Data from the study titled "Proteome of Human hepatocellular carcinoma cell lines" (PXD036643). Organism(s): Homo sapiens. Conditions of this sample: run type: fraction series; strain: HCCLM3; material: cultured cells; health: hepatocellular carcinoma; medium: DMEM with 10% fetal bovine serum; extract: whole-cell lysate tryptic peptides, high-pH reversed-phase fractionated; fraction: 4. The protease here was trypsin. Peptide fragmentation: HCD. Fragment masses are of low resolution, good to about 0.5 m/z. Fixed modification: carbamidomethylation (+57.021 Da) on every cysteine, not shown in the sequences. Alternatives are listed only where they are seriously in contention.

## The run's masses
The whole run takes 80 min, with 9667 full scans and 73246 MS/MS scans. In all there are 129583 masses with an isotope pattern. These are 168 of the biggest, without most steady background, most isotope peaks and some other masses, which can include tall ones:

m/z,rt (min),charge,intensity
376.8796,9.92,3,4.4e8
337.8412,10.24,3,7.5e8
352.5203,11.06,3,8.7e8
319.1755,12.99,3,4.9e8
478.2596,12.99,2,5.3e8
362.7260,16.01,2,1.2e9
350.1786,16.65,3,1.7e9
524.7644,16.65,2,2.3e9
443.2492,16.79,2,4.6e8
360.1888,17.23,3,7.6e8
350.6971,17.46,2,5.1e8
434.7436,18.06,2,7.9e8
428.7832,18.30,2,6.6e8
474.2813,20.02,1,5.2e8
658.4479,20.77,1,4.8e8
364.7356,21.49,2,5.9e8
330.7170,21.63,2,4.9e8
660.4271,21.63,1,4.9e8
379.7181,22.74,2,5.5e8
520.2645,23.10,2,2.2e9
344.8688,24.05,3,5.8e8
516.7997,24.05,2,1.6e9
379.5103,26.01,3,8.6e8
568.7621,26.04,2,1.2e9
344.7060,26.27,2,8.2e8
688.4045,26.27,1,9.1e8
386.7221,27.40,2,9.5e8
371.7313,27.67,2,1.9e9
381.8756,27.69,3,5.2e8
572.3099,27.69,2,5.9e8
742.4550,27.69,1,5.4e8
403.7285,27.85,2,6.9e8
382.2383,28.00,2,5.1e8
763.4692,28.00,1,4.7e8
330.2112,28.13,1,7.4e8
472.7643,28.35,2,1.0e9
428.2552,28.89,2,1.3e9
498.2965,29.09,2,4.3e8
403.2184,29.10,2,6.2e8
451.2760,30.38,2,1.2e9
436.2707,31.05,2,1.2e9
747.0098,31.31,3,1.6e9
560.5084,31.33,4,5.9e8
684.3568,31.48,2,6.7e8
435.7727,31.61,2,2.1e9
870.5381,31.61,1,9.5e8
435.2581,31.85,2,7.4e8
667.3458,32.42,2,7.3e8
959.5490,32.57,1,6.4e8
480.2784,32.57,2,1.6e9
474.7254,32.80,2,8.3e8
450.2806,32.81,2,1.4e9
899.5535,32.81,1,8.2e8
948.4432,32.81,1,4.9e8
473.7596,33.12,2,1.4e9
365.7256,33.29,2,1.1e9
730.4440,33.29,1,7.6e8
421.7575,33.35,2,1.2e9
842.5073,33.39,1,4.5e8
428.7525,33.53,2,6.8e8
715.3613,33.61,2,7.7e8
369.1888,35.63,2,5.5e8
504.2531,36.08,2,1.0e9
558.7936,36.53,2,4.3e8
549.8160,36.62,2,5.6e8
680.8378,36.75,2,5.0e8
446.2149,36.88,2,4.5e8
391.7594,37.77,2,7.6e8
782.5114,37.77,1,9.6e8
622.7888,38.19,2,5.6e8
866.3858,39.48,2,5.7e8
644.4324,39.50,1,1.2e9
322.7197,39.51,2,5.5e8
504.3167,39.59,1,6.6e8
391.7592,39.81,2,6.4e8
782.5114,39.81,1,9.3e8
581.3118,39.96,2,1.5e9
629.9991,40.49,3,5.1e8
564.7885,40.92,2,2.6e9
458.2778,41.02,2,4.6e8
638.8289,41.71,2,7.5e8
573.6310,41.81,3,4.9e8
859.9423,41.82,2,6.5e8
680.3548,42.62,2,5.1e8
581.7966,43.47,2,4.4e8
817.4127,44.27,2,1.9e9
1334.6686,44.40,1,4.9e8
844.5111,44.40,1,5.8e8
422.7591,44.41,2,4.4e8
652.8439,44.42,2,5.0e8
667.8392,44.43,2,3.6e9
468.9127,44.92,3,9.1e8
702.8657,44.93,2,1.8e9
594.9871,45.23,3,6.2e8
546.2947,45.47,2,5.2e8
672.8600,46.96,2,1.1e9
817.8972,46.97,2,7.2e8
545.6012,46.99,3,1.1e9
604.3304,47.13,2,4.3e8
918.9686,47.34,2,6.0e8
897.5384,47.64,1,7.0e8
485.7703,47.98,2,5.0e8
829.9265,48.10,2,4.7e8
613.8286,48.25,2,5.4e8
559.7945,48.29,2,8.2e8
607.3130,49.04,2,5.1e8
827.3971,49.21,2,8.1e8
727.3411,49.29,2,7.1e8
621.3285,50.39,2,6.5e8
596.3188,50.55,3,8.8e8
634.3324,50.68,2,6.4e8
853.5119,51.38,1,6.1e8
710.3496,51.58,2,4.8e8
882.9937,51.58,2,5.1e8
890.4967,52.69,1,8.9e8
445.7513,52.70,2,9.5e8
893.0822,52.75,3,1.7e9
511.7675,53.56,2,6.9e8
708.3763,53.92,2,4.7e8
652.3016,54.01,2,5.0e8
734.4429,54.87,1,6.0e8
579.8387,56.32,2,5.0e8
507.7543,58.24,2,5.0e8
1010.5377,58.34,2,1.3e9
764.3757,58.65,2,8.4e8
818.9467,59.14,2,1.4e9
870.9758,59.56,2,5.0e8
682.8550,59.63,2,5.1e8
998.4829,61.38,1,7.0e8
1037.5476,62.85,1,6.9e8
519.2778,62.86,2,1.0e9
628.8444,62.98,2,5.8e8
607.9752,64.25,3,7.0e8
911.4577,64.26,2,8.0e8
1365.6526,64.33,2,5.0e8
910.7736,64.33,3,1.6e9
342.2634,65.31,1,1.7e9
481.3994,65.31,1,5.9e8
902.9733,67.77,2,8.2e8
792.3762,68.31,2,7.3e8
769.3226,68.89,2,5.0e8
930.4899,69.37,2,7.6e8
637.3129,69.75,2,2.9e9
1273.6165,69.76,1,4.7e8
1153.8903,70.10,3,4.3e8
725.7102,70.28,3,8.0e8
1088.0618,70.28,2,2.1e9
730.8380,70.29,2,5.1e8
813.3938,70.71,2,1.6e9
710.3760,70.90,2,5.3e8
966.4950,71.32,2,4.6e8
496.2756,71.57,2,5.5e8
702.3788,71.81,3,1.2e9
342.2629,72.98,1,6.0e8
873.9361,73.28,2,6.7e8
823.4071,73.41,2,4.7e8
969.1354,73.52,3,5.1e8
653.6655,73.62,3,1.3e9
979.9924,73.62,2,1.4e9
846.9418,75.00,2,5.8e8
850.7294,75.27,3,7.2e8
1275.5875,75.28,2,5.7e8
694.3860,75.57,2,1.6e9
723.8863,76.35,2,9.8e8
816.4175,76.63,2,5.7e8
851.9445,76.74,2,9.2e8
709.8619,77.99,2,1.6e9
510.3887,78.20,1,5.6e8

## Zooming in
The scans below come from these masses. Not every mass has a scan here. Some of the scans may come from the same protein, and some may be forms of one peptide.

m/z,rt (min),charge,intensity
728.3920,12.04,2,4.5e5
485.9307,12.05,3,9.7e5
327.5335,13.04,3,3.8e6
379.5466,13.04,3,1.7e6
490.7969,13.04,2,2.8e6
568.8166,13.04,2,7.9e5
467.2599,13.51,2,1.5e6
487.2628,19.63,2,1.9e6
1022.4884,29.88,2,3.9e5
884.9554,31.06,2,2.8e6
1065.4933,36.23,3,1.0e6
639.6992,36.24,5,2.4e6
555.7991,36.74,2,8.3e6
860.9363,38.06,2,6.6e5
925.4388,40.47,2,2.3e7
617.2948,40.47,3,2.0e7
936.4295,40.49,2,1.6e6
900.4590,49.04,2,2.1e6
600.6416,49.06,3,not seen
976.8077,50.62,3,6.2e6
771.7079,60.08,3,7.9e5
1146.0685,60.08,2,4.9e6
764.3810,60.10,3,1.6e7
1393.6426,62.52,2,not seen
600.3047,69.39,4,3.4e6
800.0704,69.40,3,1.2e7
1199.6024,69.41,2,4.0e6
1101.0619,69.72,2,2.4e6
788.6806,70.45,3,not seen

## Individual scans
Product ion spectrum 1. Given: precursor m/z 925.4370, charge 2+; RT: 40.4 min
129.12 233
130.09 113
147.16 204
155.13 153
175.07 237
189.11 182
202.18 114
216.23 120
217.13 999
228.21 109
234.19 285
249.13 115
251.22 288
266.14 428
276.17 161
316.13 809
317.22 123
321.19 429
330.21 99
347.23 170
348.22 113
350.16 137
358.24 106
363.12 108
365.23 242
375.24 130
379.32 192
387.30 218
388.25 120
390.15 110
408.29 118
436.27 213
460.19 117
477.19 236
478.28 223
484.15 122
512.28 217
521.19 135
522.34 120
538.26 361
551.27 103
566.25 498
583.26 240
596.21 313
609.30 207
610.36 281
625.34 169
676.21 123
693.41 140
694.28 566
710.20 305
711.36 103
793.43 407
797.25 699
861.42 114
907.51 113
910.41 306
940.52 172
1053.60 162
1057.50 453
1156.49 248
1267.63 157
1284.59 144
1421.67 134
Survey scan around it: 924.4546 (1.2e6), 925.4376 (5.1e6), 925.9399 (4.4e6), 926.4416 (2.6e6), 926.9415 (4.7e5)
Likeliest peptide: SEVLHQVFISNCDSSK
Assignment confidence: secure
Assignments: 129.12 y1-H2O | 147.16 y1 | 189.11 a2 | 217.13 b2 | 234.19 y2 | 316.13 b3 | 321.19 y3 | 436.27 y4 | 538.26 a5 | 566.25 b5 | 596.21 y5 | 694.28 b6 | 710.20 y6 | 793.43 b7 | 797.25 y7 | 910.41 y8 | 940.52 b8 | 1053.60 b9 | 1057.50 y9 | 1156.49 y10 | 1284.59 y11 | 1421.67 y12

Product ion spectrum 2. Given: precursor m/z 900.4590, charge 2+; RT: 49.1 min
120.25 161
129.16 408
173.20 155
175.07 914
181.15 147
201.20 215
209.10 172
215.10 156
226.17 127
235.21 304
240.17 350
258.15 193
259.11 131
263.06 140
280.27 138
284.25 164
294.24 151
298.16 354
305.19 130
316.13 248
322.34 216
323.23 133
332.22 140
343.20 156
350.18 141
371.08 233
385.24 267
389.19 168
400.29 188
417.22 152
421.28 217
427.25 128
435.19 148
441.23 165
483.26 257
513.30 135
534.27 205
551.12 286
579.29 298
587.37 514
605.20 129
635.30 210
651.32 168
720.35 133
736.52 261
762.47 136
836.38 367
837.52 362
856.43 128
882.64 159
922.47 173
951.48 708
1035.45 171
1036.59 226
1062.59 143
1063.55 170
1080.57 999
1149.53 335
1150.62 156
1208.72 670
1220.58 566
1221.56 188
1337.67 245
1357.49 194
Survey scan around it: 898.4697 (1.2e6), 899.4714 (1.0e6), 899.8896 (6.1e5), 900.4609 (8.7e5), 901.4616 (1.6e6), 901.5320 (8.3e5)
Likeliest peptide: LSDFEKENTTTIVFR
Assignment confidence: secure
Assignments: 120.25 immonium F | 173.20 a2 | 175.07 y1 | 201.20 b2 | 298.16 b3-H2O | 305.19 y2-NH3 | 316.13 b3 | 322.34 y2 | 421.28 y3 | 435.19 a4 | 534.27 y4 | 605.20 y10^2 | 635.30 y5 | 720.35 b6 | 736.52 y6 | 837.52 y7 | 951.48 y8 | 1062.59 y9-H2O | 1063.55 y9-NH3 | 1080.57 y9 | 1208.72 y10 | 1337.67 y11

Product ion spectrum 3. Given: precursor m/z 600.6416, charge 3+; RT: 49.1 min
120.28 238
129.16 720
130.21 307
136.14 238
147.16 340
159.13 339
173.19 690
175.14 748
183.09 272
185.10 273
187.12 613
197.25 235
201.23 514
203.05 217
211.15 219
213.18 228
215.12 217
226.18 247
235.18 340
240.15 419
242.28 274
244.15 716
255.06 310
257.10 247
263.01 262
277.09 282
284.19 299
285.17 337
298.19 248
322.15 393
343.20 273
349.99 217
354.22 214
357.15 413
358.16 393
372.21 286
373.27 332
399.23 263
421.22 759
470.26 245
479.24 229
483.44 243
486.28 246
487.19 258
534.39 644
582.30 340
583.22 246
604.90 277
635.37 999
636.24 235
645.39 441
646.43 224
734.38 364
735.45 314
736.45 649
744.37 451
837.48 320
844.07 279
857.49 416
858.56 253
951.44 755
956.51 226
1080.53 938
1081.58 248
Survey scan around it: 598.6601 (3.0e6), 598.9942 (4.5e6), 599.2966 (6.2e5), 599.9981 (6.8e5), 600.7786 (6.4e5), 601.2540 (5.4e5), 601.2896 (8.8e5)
The same neutral mass as scan 2, in a different charge state and at about the same time. Recurring here: that scan's y3, y4, y5, y6, y7, y8, y9 and y10^2.
Likeliest peptide: LSDFEKENTTTIVFR
Assignment confidence: secure
Assignments: 173.19 a2 | 175.14 y1 | 183.09 b2-H2O | 201.23 b2 | 211.15 y3^2 | 298.19 b3-H2O | 322.15 y2 | 421.22 y3 | 534.39 y4 | 604.90 y10^2 | 635.37 y5 | 636.24 y5 M+1 | 736.45 y6 | 837.48 y7 | 844.07 y14^2 | 951.44 y8 | 1080.53 y9 | 1081.58 y9 M+1

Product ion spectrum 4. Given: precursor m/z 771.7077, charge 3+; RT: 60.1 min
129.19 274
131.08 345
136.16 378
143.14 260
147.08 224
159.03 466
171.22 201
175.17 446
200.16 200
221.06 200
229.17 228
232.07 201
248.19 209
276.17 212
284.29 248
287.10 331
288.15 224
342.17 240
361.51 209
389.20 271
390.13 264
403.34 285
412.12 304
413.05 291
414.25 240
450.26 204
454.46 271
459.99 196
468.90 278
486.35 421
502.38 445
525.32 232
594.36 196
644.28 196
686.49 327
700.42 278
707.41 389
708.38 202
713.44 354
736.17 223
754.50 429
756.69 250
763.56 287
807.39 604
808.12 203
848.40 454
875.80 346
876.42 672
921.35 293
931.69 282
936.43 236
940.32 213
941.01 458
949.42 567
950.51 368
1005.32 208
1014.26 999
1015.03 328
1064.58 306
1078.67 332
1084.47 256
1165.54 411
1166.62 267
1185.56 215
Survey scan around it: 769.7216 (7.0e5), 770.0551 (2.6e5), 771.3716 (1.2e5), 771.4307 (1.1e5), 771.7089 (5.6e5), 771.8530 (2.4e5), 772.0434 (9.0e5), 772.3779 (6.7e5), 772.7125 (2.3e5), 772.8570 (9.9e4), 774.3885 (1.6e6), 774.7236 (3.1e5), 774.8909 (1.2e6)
Likeliest peptide: no peptide assigned

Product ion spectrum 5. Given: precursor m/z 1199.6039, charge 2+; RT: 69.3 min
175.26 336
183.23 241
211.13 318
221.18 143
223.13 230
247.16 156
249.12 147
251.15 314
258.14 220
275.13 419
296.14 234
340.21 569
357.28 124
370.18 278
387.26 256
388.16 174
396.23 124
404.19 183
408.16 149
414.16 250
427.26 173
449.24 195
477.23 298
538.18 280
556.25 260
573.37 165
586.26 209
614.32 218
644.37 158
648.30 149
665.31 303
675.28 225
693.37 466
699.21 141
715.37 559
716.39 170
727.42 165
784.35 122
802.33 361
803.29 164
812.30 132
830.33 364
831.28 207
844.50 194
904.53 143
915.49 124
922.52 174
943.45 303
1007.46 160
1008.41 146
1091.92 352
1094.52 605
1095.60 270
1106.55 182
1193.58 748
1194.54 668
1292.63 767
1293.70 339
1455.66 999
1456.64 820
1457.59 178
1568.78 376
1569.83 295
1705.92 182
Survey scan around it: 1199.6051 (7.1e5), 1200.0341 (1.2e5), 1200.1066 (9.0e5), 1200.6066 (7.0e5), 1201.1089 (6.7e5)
Likeliest peptide: DTPLEHHLYVVSYEAAGEIVR
Assignment confidence: secure
Assignments: 175.26 y1 | 296.14 b3-H2O | 370.18 y3-NH3 | 387.26 y3 | 427.26 b4 | 538.18 b5-H2O | 556.25 b5 | 573.37 y5 | 644.37 y6 | 665.31 a6 | 675.28 b6-H2O | 693.37 b6 | 715.37 y7 | 716.39 y7 M+1 | 802.33 a7 | 812.30 b7-H2O | 830.33 b7 | 831.28 b7 M+1 | 844.50 y8 | 915.49 a8 | 943.45 b8 | 1007.46 y9 | 1091.92 y19^2 | 1094.52 y10 | 1095.60 y10 M+1 | 1106.55 b9 | 1193.58 y11 | 1194.54 y11 M+1 | 1292.63 y12 | 1293.70 y12 M+1 | 1455.66 y13 | 1456.64 y13 M+1 | 1568.78 y14 | 1569.83 y14 M+1 | 1705.92 y15

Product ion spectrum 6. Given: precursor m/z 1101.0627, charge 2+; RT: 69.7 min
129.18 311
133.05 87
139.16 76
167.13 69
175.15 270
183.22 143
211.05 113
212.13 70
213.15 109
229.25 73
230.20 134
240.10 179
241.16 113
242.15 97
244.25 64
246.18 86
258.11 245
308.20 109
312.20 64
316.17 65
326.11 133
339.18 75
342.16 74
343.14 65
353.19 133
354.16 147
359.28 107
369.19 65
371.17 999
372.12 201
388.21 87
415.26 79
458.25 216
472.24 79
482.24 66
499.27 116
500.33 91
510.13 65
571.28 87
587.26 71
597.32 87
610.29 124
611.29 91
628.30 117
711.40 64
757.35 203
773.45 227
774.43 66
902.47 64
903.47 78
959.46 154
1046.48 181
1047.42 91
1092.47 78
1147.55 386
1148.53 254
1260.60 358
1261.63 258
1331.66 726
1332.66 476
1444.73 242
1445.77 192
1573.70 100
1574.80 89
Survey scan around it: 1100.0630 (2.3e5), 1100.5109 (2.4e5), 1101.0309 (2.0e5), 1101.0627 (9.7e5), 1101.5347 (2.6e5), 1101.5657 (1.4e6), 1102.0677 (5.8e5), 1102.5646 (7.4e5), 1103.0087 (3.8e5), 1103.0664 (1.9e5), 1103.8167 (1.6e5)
Likeliest peptide: CPIKEEIALTSGEWEVLAR
Assignment confidence: secure
Assignments: 133.05 a1 | 175.15 y1 | 229.25 y2-NH3 | 230.20 a2 | 240.10 b2-H2O | 246.18 y2 | 258.11 b2 | 342.16 y3-NH3 | 353.19 b3-H2O | 354.16 b3-NH3 | 359.28 y3 | 371.17 b3 | 372.12 b3 M+1 | 458.25 y4 | 482.24 b4-NH3 | 499.27 b4 | 587.26 y5 | 610.29 b5-H2O | 628.30 b5 | 757.35 b6 | 773.45 y6 | 774.43 y6 M+1 | 902.47 y7 | 959.46 y8 | 1046.48 y9 | 1047.42 y9 M+1 | 1147.55 y10 | 1148.53 y10 M+1 | 1260.60 y11 | 1261.63 y11 M+1 | 1331.66 y12 | 1332.66 y12 M+1 | 1444.73 y13 | 1445.77 y13 M+1 | 1573.70 y14 | 1574.80 y14 M+1

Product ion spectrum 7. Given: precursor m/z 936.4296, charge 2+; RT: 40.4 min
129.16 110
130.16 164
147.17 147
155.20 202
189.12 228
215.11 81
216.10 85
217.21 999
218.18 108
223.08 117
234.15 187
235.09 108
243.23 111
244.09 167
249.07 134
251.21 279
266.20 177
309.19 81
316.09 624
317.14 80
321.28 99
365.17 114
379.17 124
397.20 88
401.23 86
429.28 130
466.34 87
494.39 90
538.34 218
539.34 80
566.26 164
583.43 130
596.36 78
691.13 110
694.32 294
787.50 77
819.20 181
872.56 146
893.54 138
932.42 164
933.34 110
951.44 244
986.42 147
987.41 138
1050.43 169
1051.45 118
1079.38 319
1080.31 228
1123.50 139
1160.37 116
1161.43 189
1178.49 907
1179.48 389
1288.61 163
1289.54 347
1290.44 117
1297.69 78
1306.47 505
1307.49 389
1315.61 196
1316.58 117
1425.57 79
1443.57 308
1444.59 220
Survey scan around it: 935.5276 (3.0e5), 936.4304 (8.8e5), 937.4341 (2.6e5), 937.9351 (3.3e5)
Likeliest peptide: none found

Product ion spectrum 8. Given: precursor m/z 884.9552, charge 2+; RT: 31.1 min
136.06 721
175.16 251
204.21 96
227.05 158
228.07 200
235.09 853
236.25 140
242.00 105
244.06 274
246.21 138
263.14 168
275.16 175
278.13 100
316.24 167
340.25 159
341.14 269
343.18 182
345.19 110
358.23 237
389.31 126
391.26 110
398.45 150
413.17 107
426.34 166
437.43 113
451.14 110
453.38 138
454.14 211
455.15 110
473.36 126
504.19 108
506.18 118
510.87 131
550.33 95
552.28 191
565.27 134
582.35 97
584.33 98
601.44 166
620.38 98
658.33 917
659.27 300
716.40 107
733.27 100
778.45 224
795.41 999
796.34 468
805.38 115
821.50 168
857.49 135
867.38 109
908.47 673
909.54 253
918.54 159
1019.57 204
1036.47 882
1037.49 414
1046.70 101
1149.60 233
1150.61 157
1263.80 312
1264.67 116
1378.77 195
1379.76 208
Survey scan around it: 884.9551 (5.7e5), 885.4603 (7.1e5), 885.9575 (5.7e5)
Likeliest peptide: YVQDNIQLHGQQVAR
Assignment confidence: secure
Assignments: 175.16 y1 | 228.07 y2-H2O | 235.09 a2 | 246.21 y2 | 263.14 b2 | 345.19 y3 | 391.26 b3 | 398.45 y7^2 | 473.36 y4 | 506.18 b4 | 584.33 y5-NH3 | 601.44 y5 | 620.38 b5 | 658.33 y6 | 659.27 y6 M+1 | 716.40 b6-NH3 | 733.27 b6 | 795.41 y7 | 796.34 y7 M+1 | 908.47 y8 | 909.54 y8 M+1 | 1036.47 y9 | 1037.49 y9 M+1 | 1149.60 y10 | 1150.61 y10 M+1 | 1263.80 y11 | 1264.67 y11 M+1 | 1378.77 y12 | 1379.76 y12 M+1

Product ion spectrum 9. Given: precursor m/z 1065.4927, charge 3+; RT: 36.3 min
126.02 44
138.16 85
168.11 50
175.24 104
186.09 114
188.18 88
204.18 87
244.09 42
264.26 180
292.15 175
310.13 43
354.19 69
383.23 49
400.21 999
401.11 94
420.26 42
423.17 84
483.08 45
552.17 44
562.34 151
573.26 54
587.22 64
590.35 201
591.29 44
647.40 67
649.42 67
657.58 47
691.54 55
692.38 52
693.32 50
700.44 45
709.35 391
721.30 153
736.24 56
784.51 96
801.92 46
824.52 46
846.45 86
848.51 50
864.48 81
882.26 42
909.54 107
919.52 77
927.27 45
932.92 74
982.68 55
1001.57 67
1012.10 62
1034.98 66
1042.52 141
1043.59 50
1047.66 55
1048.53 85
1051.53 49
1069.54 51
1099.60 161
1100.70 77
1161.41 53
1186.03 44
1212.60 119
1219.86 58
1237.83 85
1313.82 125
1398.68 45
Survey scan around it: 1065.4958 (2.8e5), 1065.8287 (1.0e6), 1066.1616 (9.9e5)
Likeliest peptide: (+42.01)-AGQPGHMPHGGSSNNLCHTLGPVHPPDPQR
Assignment confidence: probable
Assignments: 175.24 y1 | 383.23 y3-NH3 | 400.21 y3 | 401.11 y3 M+1 | 562.34 a6 | 573.26 b6-NH3 | 590.35 b6 | 591.29 b6 M+1 | 709.35 y6 | 721.30 b7 | 736.24 b15^2 | 846.45 y7 | 919.52 y16^2 | 1042.52 y9 | 1043.59 y9 M+1 | 1048.53 b20^2 | 1051.53 b11-H2O | 1069.54 b11 | 1099.60 y10 | 1100.70 y10 M+1 | 1212.60 y11 | 1237.83 y23^2 | 1313.82 y12

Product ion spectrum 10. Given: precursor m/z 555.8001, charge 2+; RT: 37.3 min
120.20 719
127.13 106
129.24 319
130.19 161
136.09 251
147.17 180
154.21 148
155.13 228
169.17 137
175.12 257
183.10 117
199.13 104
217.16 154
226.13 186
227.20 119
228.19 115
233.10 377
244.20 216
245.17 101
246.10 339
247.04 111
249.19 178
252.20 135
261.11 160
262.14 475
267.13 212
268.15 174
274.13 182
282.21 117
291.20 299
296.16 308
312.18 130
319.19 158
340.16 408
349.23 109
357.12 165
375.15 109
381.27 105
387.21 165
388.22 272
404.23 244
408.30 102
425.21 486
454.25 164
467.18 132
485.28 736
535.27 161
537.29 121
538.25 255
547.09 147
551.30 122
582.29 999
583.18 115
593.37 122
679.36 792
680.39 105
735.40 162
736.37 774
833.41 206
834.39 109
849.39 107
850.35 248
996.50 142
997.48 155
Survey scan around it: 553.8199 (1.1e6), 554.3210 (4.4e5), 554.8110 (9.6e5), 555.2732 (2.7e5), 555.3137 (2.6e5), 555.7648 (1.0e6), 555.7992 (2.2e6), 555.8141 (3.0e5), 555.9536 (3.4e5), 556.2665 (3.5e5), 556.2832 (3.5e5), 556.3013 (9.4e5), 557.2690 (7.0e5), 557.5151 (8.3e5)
Likeliest peptide: GGFLGPPPPSGK
Assignment confidence: secure
Assignments: 120.20 immonium F | 147.17 y1 | 244.20 b3-H2O | 262.14 b3 | 274.13 y3-NH3 | 291.20 y3 | 340.16 y7^2 | 357.12 b4-H2O | 375.15 b4 | 388.22 y4 | 404.23 a5 | 425.21 y9^2 | 485.28 y5 | 547.09 parent-H2O^2 | 582.29 y6 | 583.18 y6 M+1 | 679.36 y7 | 680.39 y7 M+1 | 736.37 y8 | 849.39 y9 | 996.50 y10

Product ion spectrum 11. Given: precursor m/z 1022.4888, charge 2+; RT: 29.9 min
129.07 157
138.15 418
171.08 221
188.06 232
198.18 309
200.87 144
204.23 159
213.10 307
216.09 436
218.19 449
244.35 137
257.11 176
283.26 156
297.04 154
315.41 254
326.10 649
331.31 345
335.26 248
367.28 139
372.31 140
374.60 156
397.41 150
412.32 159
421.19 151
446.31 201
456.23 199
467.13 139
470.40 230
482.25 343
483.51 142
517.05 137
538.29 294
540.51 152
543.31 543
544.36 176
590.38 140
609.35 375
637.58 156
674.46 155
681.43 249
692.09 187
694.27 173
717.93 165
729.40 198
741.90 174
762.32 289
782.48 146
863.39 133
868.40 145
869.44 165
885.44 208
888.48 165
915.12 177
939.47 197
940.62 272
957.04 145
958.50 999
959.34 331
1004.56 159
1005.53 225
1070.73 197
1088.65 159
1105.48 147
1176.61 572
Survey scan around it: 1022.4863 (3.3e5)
Likeliest peptide: NTVSTSHSGSFAPNNPDLAK
Assignment confidence: secure
Assignments: 129.07 y1-H2O | 198.18 b2-H2O | 216.09 b2 | 218.19 y2 | 331.31 y3 | 446.31 y4 | 543.31 y5 | 544.36 y5 M+1 | 590.38 b6 | 868.40 y8 | 915.12 y18^2 | 939.47 y9 | 958.50 b10 | 959.34 b10 M+1 | 1105.48 b11 | 1176.61 b12

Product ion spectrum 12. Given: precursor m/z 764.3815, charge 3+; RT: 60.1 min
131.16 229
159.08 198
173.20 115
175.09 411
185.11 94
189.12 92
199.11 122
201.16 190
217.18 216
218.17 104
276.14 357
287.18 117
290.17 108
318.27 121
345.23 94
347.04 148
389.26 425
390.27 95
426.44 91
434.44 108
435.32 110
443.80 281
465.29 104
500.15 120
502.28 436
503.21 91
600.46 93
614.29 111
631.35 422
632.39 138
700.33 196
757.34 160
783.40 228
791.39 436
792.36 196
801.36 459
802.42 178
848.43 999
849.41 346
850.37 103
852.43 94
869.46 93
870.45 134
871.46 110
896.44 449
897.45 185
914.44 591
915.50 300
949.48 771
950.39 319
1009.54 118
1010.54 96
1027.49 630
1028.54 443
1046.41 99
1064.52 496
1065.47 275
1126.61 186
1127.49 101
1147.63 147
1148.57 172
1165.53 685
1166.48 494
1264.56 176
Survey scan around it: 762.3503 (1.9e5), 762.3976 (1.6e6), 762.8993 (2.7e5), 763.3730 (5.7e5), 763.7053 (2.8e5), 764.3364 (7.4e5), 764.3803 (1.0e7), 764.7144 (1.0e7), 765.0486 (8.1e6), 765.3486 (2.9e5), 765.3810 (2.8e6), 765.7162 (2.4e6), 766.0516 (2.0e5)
Likeliest peptide: SAQFEHTLLVTDTGCEILTR
Assignment confidence: secure
Assignments: 131.16 a2 | 159.08 b2 | 175.09 y1 | 276.14 y2 | 287.18 b3 | 389.26 y3 | 390.27 y3 M+1 | 502.28 y4 | 503.21 y4 M+1 | 614.29 b11^2 or y5-NH3 | 631.35 y5 | 632.39 y5 M+1 | 700.33 b6 | 783.40 b7-H2O | 791.39 y6 | 792.36 y6 M+1 | 801.36 b7 | 802.42 b7 M+1 | 848.43 y7 | 849.41 y7 M+1 | 896.44 b8-H2O | 914.44 b8 | 915.50 b8 M+1 | 949.48 y8 | 950.39 y8 M+1 | 1009.54 b9-H2O | 1010.54 b9-H2O M+1 | 1027.49 b9 | 1028.54 b9 M+1 | 1064.52 y9 | 1065.47 y9 M+1 | 1126.61 b10 | 1127.49 b10 M+1 | 1165.53 y10 | 1166.48 y10 M+1 | 1264.56 y11

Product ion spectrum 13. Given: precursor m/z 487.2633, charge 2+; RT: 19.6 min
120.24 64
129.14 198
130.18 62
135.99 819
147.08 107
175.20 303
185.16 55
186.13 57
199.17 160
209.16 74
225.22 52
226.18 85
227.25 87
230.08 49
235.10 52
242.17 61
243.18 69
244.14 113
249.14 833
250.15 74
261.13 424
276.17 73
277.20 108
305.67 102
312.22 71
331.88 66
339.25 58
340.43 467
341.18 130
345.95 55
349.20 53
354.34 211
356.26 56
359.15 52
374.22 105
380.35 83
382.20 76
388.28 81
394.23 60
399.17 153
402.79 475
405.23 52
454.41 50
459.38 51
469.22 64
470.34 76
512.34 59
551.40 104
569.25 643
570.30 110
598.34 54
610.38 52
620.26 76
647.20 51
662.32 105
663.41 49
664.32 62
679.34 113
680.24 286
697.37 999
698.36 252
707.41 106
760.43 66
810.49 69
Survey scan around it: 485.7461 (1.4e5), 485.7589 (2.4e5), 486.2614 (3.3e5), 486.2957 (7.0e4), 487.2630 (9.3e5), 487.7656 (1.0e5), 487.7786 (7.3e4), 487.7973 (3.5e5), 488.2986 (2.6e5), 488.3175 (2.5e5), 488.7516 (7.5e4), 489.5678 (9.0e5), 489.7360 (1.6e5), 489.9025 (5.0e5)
Likeliest peptide: YIQGLSHR
Assignment confidence: secure
Assignments: 175.20 y1 | 249.14 a2 | 277.20 b2 | 312.22 y2 | 349.20 y6^2 | 382.20 y3-NH3 | 388.28 b3-NH3 | 399.17 y3 | 405.23 b3 | 512.34 y4 | 569.25 y5 | 570.30 y5 M+1 | 662.32 b6 | 663.41 b6 M+1 | 679.34 y6-H2O | 680.24 y6-NH3 | 697.37 y6 | 698.36 y6 M+1 | 810.49 y7

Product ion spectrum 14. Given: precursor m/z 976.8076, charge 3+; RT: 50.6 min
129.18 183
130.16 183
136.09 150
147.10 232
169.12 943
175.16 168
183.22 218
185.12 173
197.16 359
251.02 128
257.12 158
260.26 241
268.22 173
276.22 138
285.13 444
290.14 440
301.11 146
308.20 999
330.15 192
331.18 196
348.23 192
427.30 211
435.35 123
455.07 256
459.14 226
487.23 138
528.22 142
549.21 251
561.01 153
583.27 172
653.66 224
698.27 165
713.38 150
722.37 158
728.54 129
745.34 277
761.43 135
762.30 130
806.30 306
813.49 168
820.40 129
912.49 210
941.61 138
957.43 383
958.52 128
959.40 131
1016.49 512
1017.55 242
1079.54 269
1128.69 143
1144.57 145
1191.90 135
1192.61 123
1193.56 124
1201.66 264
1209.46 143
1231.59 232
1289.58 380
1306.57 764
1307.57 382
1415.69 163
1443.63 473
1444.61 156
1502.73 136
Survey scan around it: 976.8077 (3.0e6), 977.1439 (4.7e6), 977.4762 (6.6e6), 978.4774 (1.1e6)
Likeliest peptide: PVPSYIQRPDYADHPLGMSESEQALK
Assignment confidence: probable
Assignments: 129.18 y1-H2O | 136.09 immonium Y | 147.10 y1 | 169.12 a2 | 197.16 b2 | 260.26 y2 | 276.22 b3-H2O | 331.18 y3 | 820.40 b14^2 | 941.61 b8 | 1079.54 y10 | 1192.61 y11 | 1193.56 y21^2 | 1289.58 y12 | 1502.73 b13

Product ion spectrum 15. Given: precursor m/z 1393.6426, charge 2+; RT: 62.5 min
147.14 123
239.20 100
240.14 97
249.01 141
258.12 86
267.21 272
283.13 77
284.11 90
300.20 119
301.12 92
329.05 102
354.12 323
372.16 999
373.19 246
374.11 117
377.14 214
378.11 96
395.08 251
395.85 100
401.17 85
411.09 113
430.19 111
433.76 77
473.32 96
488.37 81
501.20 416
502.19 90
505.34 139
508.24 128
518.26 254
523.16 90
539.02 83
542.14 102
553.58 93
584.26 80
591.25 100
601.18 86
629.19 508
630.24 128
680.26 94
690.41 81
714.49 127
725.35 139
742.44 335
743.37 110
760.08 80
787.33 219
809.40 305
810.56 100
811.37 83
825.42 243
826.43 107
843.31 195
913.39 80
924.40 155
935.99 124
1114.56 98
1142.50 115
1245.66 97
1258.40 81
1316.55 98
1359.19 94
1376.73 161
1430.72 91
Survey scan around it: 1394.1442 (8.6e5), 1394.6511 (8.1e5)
Likeliest peptide: AYHEQLTVAEITNACFEPANQMVK and a sodium ion in place of a proton (+21.982 Da), position not fixed by the fragments
Assignment confidence: probable
Assignments: 147.14 y1 | 354.12 b3-H2O | 372.16 b3 | 373.19 b3 M+1 | 377.14 y3 | 473.32 a4 | 501.20 b4 | 502.19 b4 M+1 | 505.34 y4 | 601.18 a5 or y5-H2O | 629.19 b5 | 630.24 b5 M+1 | 690.41 y6 | 714.49 a6 | 725.35 b6-NH3 | 742.44 b6 | 743.37 b6 M+1 | 787.33 y7 | 825.42 b7-H2O | 843.31 b7 | 924.40 b8-H2O | 1114.56 a10 | 1142.50 b10 | 1245.66 y10 | 1316.55 y11 | 1430.72 y12

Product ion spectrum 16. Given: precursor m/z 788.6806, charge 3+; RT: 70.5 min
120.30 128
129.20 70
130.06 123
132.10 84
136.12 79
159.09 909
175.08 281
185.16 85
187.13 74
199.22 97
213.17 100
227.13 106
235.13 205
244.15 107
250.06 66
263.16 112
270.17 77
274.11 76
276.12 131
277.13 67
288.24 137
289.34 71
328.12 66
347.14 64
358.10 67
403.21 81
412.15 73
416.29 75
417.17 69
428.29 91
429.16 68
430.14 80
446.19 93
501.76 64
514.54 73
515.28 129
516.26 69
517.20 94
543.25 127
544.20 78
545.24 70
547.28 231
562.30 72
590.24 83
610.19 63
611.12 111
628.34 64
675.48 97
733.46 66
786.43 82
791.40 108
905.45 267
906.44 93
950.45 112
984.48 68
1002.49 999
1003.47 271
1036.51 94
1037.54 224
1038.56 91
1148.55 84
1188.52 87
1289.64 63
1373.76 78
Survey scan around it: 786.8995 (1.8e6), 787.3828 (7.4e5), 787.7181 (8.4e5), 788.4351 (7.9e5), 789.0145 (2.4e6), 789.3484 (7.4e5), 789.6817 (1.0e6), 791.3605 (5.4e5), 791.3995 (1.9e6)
Likeliest peptide: ICEGGWQDETWPDGWTAVTR
Assignment confidence: secure
Assignments: 159.09 immonium W | 175.08 y1 | 274.11 b2 | 276.12 y2 | 403.21 b3 | 428.29 y4-H2O | 446.19 y4 | 501.76 y9^2 | 517.20 b5 | 547.28 y5 | 733.46 y6 | 905.45 y8 | 906.44 y8 M+1 | 984.48 y9-H2O | 1002.49 y9 | 1003.47 y9 M+1 | 1188.52 y10 | 1289.64 y11

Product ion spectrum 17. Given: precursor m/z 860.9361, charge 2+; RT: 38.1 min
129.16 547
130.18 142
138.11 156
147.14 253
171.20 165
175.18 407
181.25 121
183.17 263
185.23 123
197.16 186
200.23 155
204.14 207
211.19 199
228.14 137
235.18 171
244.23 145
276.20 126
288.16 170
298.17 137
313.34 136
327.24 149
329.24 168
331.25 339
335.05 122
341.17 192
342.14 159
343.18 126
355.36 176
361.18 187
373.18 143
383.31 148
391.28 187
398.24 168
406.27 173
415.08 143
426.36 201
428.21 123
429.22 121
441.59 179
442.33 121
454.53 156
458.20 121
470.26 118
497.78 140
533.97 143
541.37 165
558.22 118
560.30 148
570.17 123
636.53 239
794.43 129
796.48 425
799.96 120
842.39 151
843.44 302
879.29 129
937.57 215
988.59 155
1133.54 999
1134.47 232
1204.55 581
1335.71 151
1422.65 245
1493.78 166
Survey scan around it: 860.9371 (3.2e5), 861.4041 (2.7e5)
Likeliest peptide: KVASMAPVTAEGFQER
Assignment confidence: secure
Assignments: 175.18 y1 | 200.23 a2 | 211.19 b2-NH3 | 228.14 b2 | 560.30 a6 | 636.53 y5 | 937.57 y8 | 1133.54 y10 | 1134.47 y10 M+1 | 1204.55 y11 | 1335.71 y12 | 1422.65 y13 | 1493.78 y14

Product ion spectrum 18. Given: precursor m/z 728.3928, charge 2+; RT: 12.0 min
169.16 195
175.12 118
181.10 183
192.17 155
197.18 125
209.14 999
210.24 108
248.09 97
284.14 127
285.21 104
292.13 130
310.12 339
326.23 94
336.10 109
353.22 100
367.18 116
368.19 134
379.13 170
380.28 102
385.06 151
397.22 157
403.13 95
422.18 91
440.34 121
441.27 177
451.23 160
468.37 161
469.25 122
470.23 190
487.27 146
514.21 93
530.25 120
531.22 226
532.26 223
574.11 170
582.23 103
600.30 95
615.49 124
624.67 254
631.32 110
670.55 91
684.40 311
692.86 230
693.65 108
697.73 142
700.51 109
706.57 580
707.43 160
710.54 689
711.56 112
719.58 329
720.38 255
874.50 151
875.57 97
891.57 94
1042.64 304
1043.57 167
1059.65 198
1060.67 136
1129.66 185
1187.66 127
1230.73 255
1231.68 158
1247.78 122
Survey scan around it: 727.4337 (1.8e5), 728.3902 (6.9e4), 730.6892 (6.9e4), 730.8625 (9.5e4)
Likeliest peptide: AHTSPAPAPRPTPR
Assignment confidence: secure
Assignments: 175.12 y1 | 181.10 a2 | 209.14 b2 | 292.13 b3-H2O | 310.12 b3 | 379.13 b4-H2O | 397.22 b4 | 470.23 y4 | 574.11 y11^2 | 692.86 y13^2 | 719.58 parent-H2O^2 | 874.50 y8-NH3 | 875.57 y8-NH3 M+1 | 891.57 y8 | 1042.64 y10-NH3 | 1043.57 y10-NH3 M+1 | 1059.65 y10 | 1060.67 y10 M+1 | 1129.66 y11-NH3 | 1247.78 y12

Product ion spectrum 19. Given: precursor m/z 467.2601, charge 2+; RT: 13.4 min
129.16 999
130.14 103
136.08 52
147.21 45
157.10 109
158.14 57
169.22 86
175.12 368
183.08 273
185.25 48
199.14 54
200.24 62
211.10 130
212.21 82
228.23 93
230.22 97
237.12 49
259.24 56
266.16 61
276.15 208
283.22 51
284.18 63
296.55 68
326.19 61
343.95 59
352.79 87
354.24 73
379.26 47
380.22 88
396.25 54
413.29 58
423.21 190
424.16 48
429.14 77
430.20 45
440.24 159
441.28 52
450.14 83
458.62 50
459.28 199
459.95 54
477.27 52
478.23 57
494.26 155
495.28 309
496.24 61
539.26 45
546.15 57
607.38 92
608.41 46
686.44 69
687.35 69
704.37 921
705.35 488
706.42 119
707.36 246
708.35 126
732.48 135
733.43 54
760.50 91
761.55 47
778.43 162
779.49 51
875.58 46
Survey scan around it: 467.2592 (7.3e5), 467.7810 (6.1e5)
Likeliest peptide: GATLPQHIP
Assignment confidence: favoured
Assignments: 129.16 b2 | 211.10 y2-H2O | 230.22 b3 | 352.79 y6^2 | 440.24 b5 | 441.28 b5 M+1 | 477.27 y4-NH3 | 494.26 y4 | 704.37 y6

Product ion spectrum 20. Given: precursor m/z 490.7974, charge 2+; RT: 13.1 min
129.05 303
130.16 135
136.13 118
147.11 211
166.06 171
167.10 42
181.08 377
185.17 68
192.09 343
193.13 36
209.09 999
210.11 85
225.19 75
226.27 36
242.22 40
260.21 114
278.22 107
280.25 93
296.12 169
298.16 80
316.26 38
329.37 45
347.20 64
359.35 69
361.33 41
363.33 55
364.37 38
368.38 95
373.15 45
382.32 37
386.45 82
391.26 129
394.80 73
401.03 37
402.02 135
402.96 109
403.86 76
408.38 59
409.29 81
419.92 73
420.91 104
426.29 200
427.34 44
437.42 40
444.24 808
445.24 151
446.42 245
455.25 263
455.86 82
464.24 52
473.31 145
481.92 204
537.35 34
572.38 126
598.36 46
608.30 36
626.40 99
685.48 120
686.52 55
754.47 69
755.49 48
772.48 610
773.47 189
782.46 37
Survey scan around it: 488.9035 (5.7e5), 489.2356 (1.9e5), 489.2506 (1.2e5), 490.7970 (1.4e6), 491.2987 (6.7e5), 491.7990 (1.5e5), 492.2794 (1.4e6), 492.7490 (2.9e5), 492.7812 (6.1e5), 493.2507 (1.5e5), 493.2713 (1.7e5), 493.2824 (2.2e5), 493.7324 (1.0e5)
Likeliest peptide: AHSLKPSIK
Assignment confidence: secure
Assignments: 129.05 y1-H2O | 147.11 y1 | 181.08 a2 | 209.09 b2 | 242.22 y2-H2O | 260.21 y2 | 296.12 b3 | 347.20 y3 | 391.26 b4-H2O | 409.29 b4 | 426.29 y4-H2O | 444.24 y4 | 445.24 y4 M+1 | 455.25 y8^2 | 481.92 parent-H2O^2 | 537.35 b5 | 572.38 y5 | 685.48 y6 | 686.52 y6 M+1 | 754.47 y7-H2O | 772.48 y7 | 773.47 y7 M+1

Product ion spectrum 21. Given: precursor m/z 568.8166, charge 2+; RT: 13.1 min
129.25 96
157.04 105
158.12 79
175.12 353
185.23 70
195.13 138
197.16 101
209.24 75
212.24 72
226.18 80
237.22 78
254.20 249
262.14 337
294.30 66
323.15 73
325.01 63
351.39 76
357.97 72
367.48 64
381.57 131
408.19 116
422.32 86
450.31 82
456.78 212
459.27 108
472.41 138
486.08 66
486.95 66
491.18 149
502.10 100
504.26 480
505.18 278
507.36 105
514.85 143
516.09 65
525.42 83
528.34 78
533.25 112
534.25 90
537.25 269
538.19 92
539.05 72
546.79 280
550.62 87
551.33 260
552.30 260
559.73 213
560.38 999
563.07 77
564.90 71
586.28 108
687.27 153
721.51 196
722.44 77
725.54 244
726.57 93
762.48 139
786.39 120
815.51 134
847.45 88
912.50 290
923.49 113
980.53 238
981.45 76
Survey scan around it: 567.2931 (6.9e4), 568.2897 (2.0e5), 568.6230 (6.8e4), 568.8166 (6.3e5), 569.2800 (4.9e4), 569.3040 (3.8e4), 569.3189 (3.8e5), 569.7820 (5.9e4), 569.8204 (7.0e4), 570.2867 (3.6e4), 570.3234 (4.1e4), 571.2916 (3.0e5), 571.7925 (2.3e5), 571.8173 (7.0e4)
Likeliest peptide: RGHVTPNLSR
Assignment confidence: secure
Assignments: 129.25 a1 | 157.04 y1-H2O | 175.12 y1 | 197.16 b2-NH3 | 262.14 y2 | 323.15 a3 | 351.39 b3 | 422.32 a4 | 450.31 b4 | 533.25 b5-H2O | 551.33 b5 | 559.73 parent-H2O^2 | 586.28 y5 | 687.27 y6 | 762.48 b7 | 786.39 y7 | 847.45 a8 | 923.49 y8 | 980.53 y9 | 981.45 y9 M+1

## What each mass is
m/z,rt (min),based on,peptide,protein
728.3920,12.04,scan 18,AHTSPAPAPRPTPR,ARAP1
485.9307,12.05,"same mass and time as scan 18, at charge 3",AHTSPAPAPRPTPR,ARAP1
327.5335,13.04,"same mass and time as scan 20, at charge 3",AHSLKPSIK,MADD
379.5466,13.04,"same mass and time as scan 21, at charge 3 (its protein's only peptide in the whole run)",RGHVTPNLSR,GRAMD1A (rests on one peptide)
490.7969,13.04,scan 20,AHSLKPSIK,MADD
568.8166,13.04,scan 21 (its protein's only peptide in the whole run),RGHVTPNLSR,GRAMD1A (rests on one peptide)
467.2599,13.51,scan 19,GATLPQHIP (uncertain),"MTRR, if the peptide is right"
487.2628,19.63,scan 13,YIQGLSHR,TMCO1
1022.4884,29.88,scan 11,NTVSTSHSGSFAPNNPDLAK,RAP1GAP
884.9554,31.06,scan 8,YVQDNIQLHGQQVAR,MTRR
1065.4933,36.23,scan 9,(+42.01)-AGQPGHMPHGGSSNNLCHTLGPVHPPDPQR,NEK6
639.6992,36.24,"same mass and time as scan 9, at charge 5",(+42.01)-AGQPGHMPHGGSSNNLCHTLGPVHPPDPQR,NEK6
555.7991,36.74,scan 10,GGFLGPPPPSGK,TMCO1
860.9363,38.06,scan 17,KVASMAPVTAEGFQER,ZNF622
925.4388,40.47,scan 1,SEVLHQVFISNCDSSK,GALNT7
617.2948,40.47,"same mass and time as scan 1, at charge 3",SEVLHQVFISNCDSSK,GALNT7
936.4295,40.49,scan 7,no label,-
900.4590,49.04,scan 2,LSDFEKENTTTIVFR,KNTC1
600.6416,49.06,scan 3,LSDFEKENTTTIVFR,KNTC1
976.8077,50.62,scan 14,PVPSYIQRPDYADHPLGMSESEQALK,METAP1
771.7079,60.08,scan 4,no label,-
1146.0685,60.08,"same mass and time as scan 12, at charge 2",SAQFEHTLLVTDTGCEILTR,METAP1
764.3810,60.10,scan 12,SAQFEHTLLVTDTGCEILTR,METAP1
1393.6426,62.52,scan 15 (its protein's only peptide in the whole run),AYHEQLTVAEITNACFEPANQMVK with a sodium ion in place of a proton (+21.982 Da) (unlocalised),TUBA1C (rests on one peptide)
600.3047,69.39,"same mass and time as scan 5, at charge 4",DTPLEHHLYVVSYEAAGEIVR,DPP9
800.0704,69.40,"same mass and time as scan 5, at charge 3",DTPLEHHLYVVSYEAAGEIVR,DPP9
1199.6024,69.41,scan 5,DTPLEHHLYVVSYEAAGEIVR,DPP9
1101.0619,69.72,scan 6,CPIKEEIALTSGEWEVLAR,DPP9
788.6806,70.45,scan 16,ICEGGWQDETWPDGWTAVTR,METAP1

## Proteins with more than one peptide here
- Scans 5 and 6: 2 peptides of Dipeptidyl peptidase 9 (DPP9, Q86TI2). These scans cover residues 481-499 and 520-540 of its 863 residues.
- Scans 10 and 13: 2 peptides of Calcium load-activated calcium channel (TMCO1, Q9UM00). These scans cover residues 175-182 and 226-237 of its 239 residues.
- Scans 12, 14 and 16: 3 peptides of Methionine aminopeptidase 1 (METAP1, P53582). These scans cover residues 98-123, 330-349 and 354-373 of its 386 residues.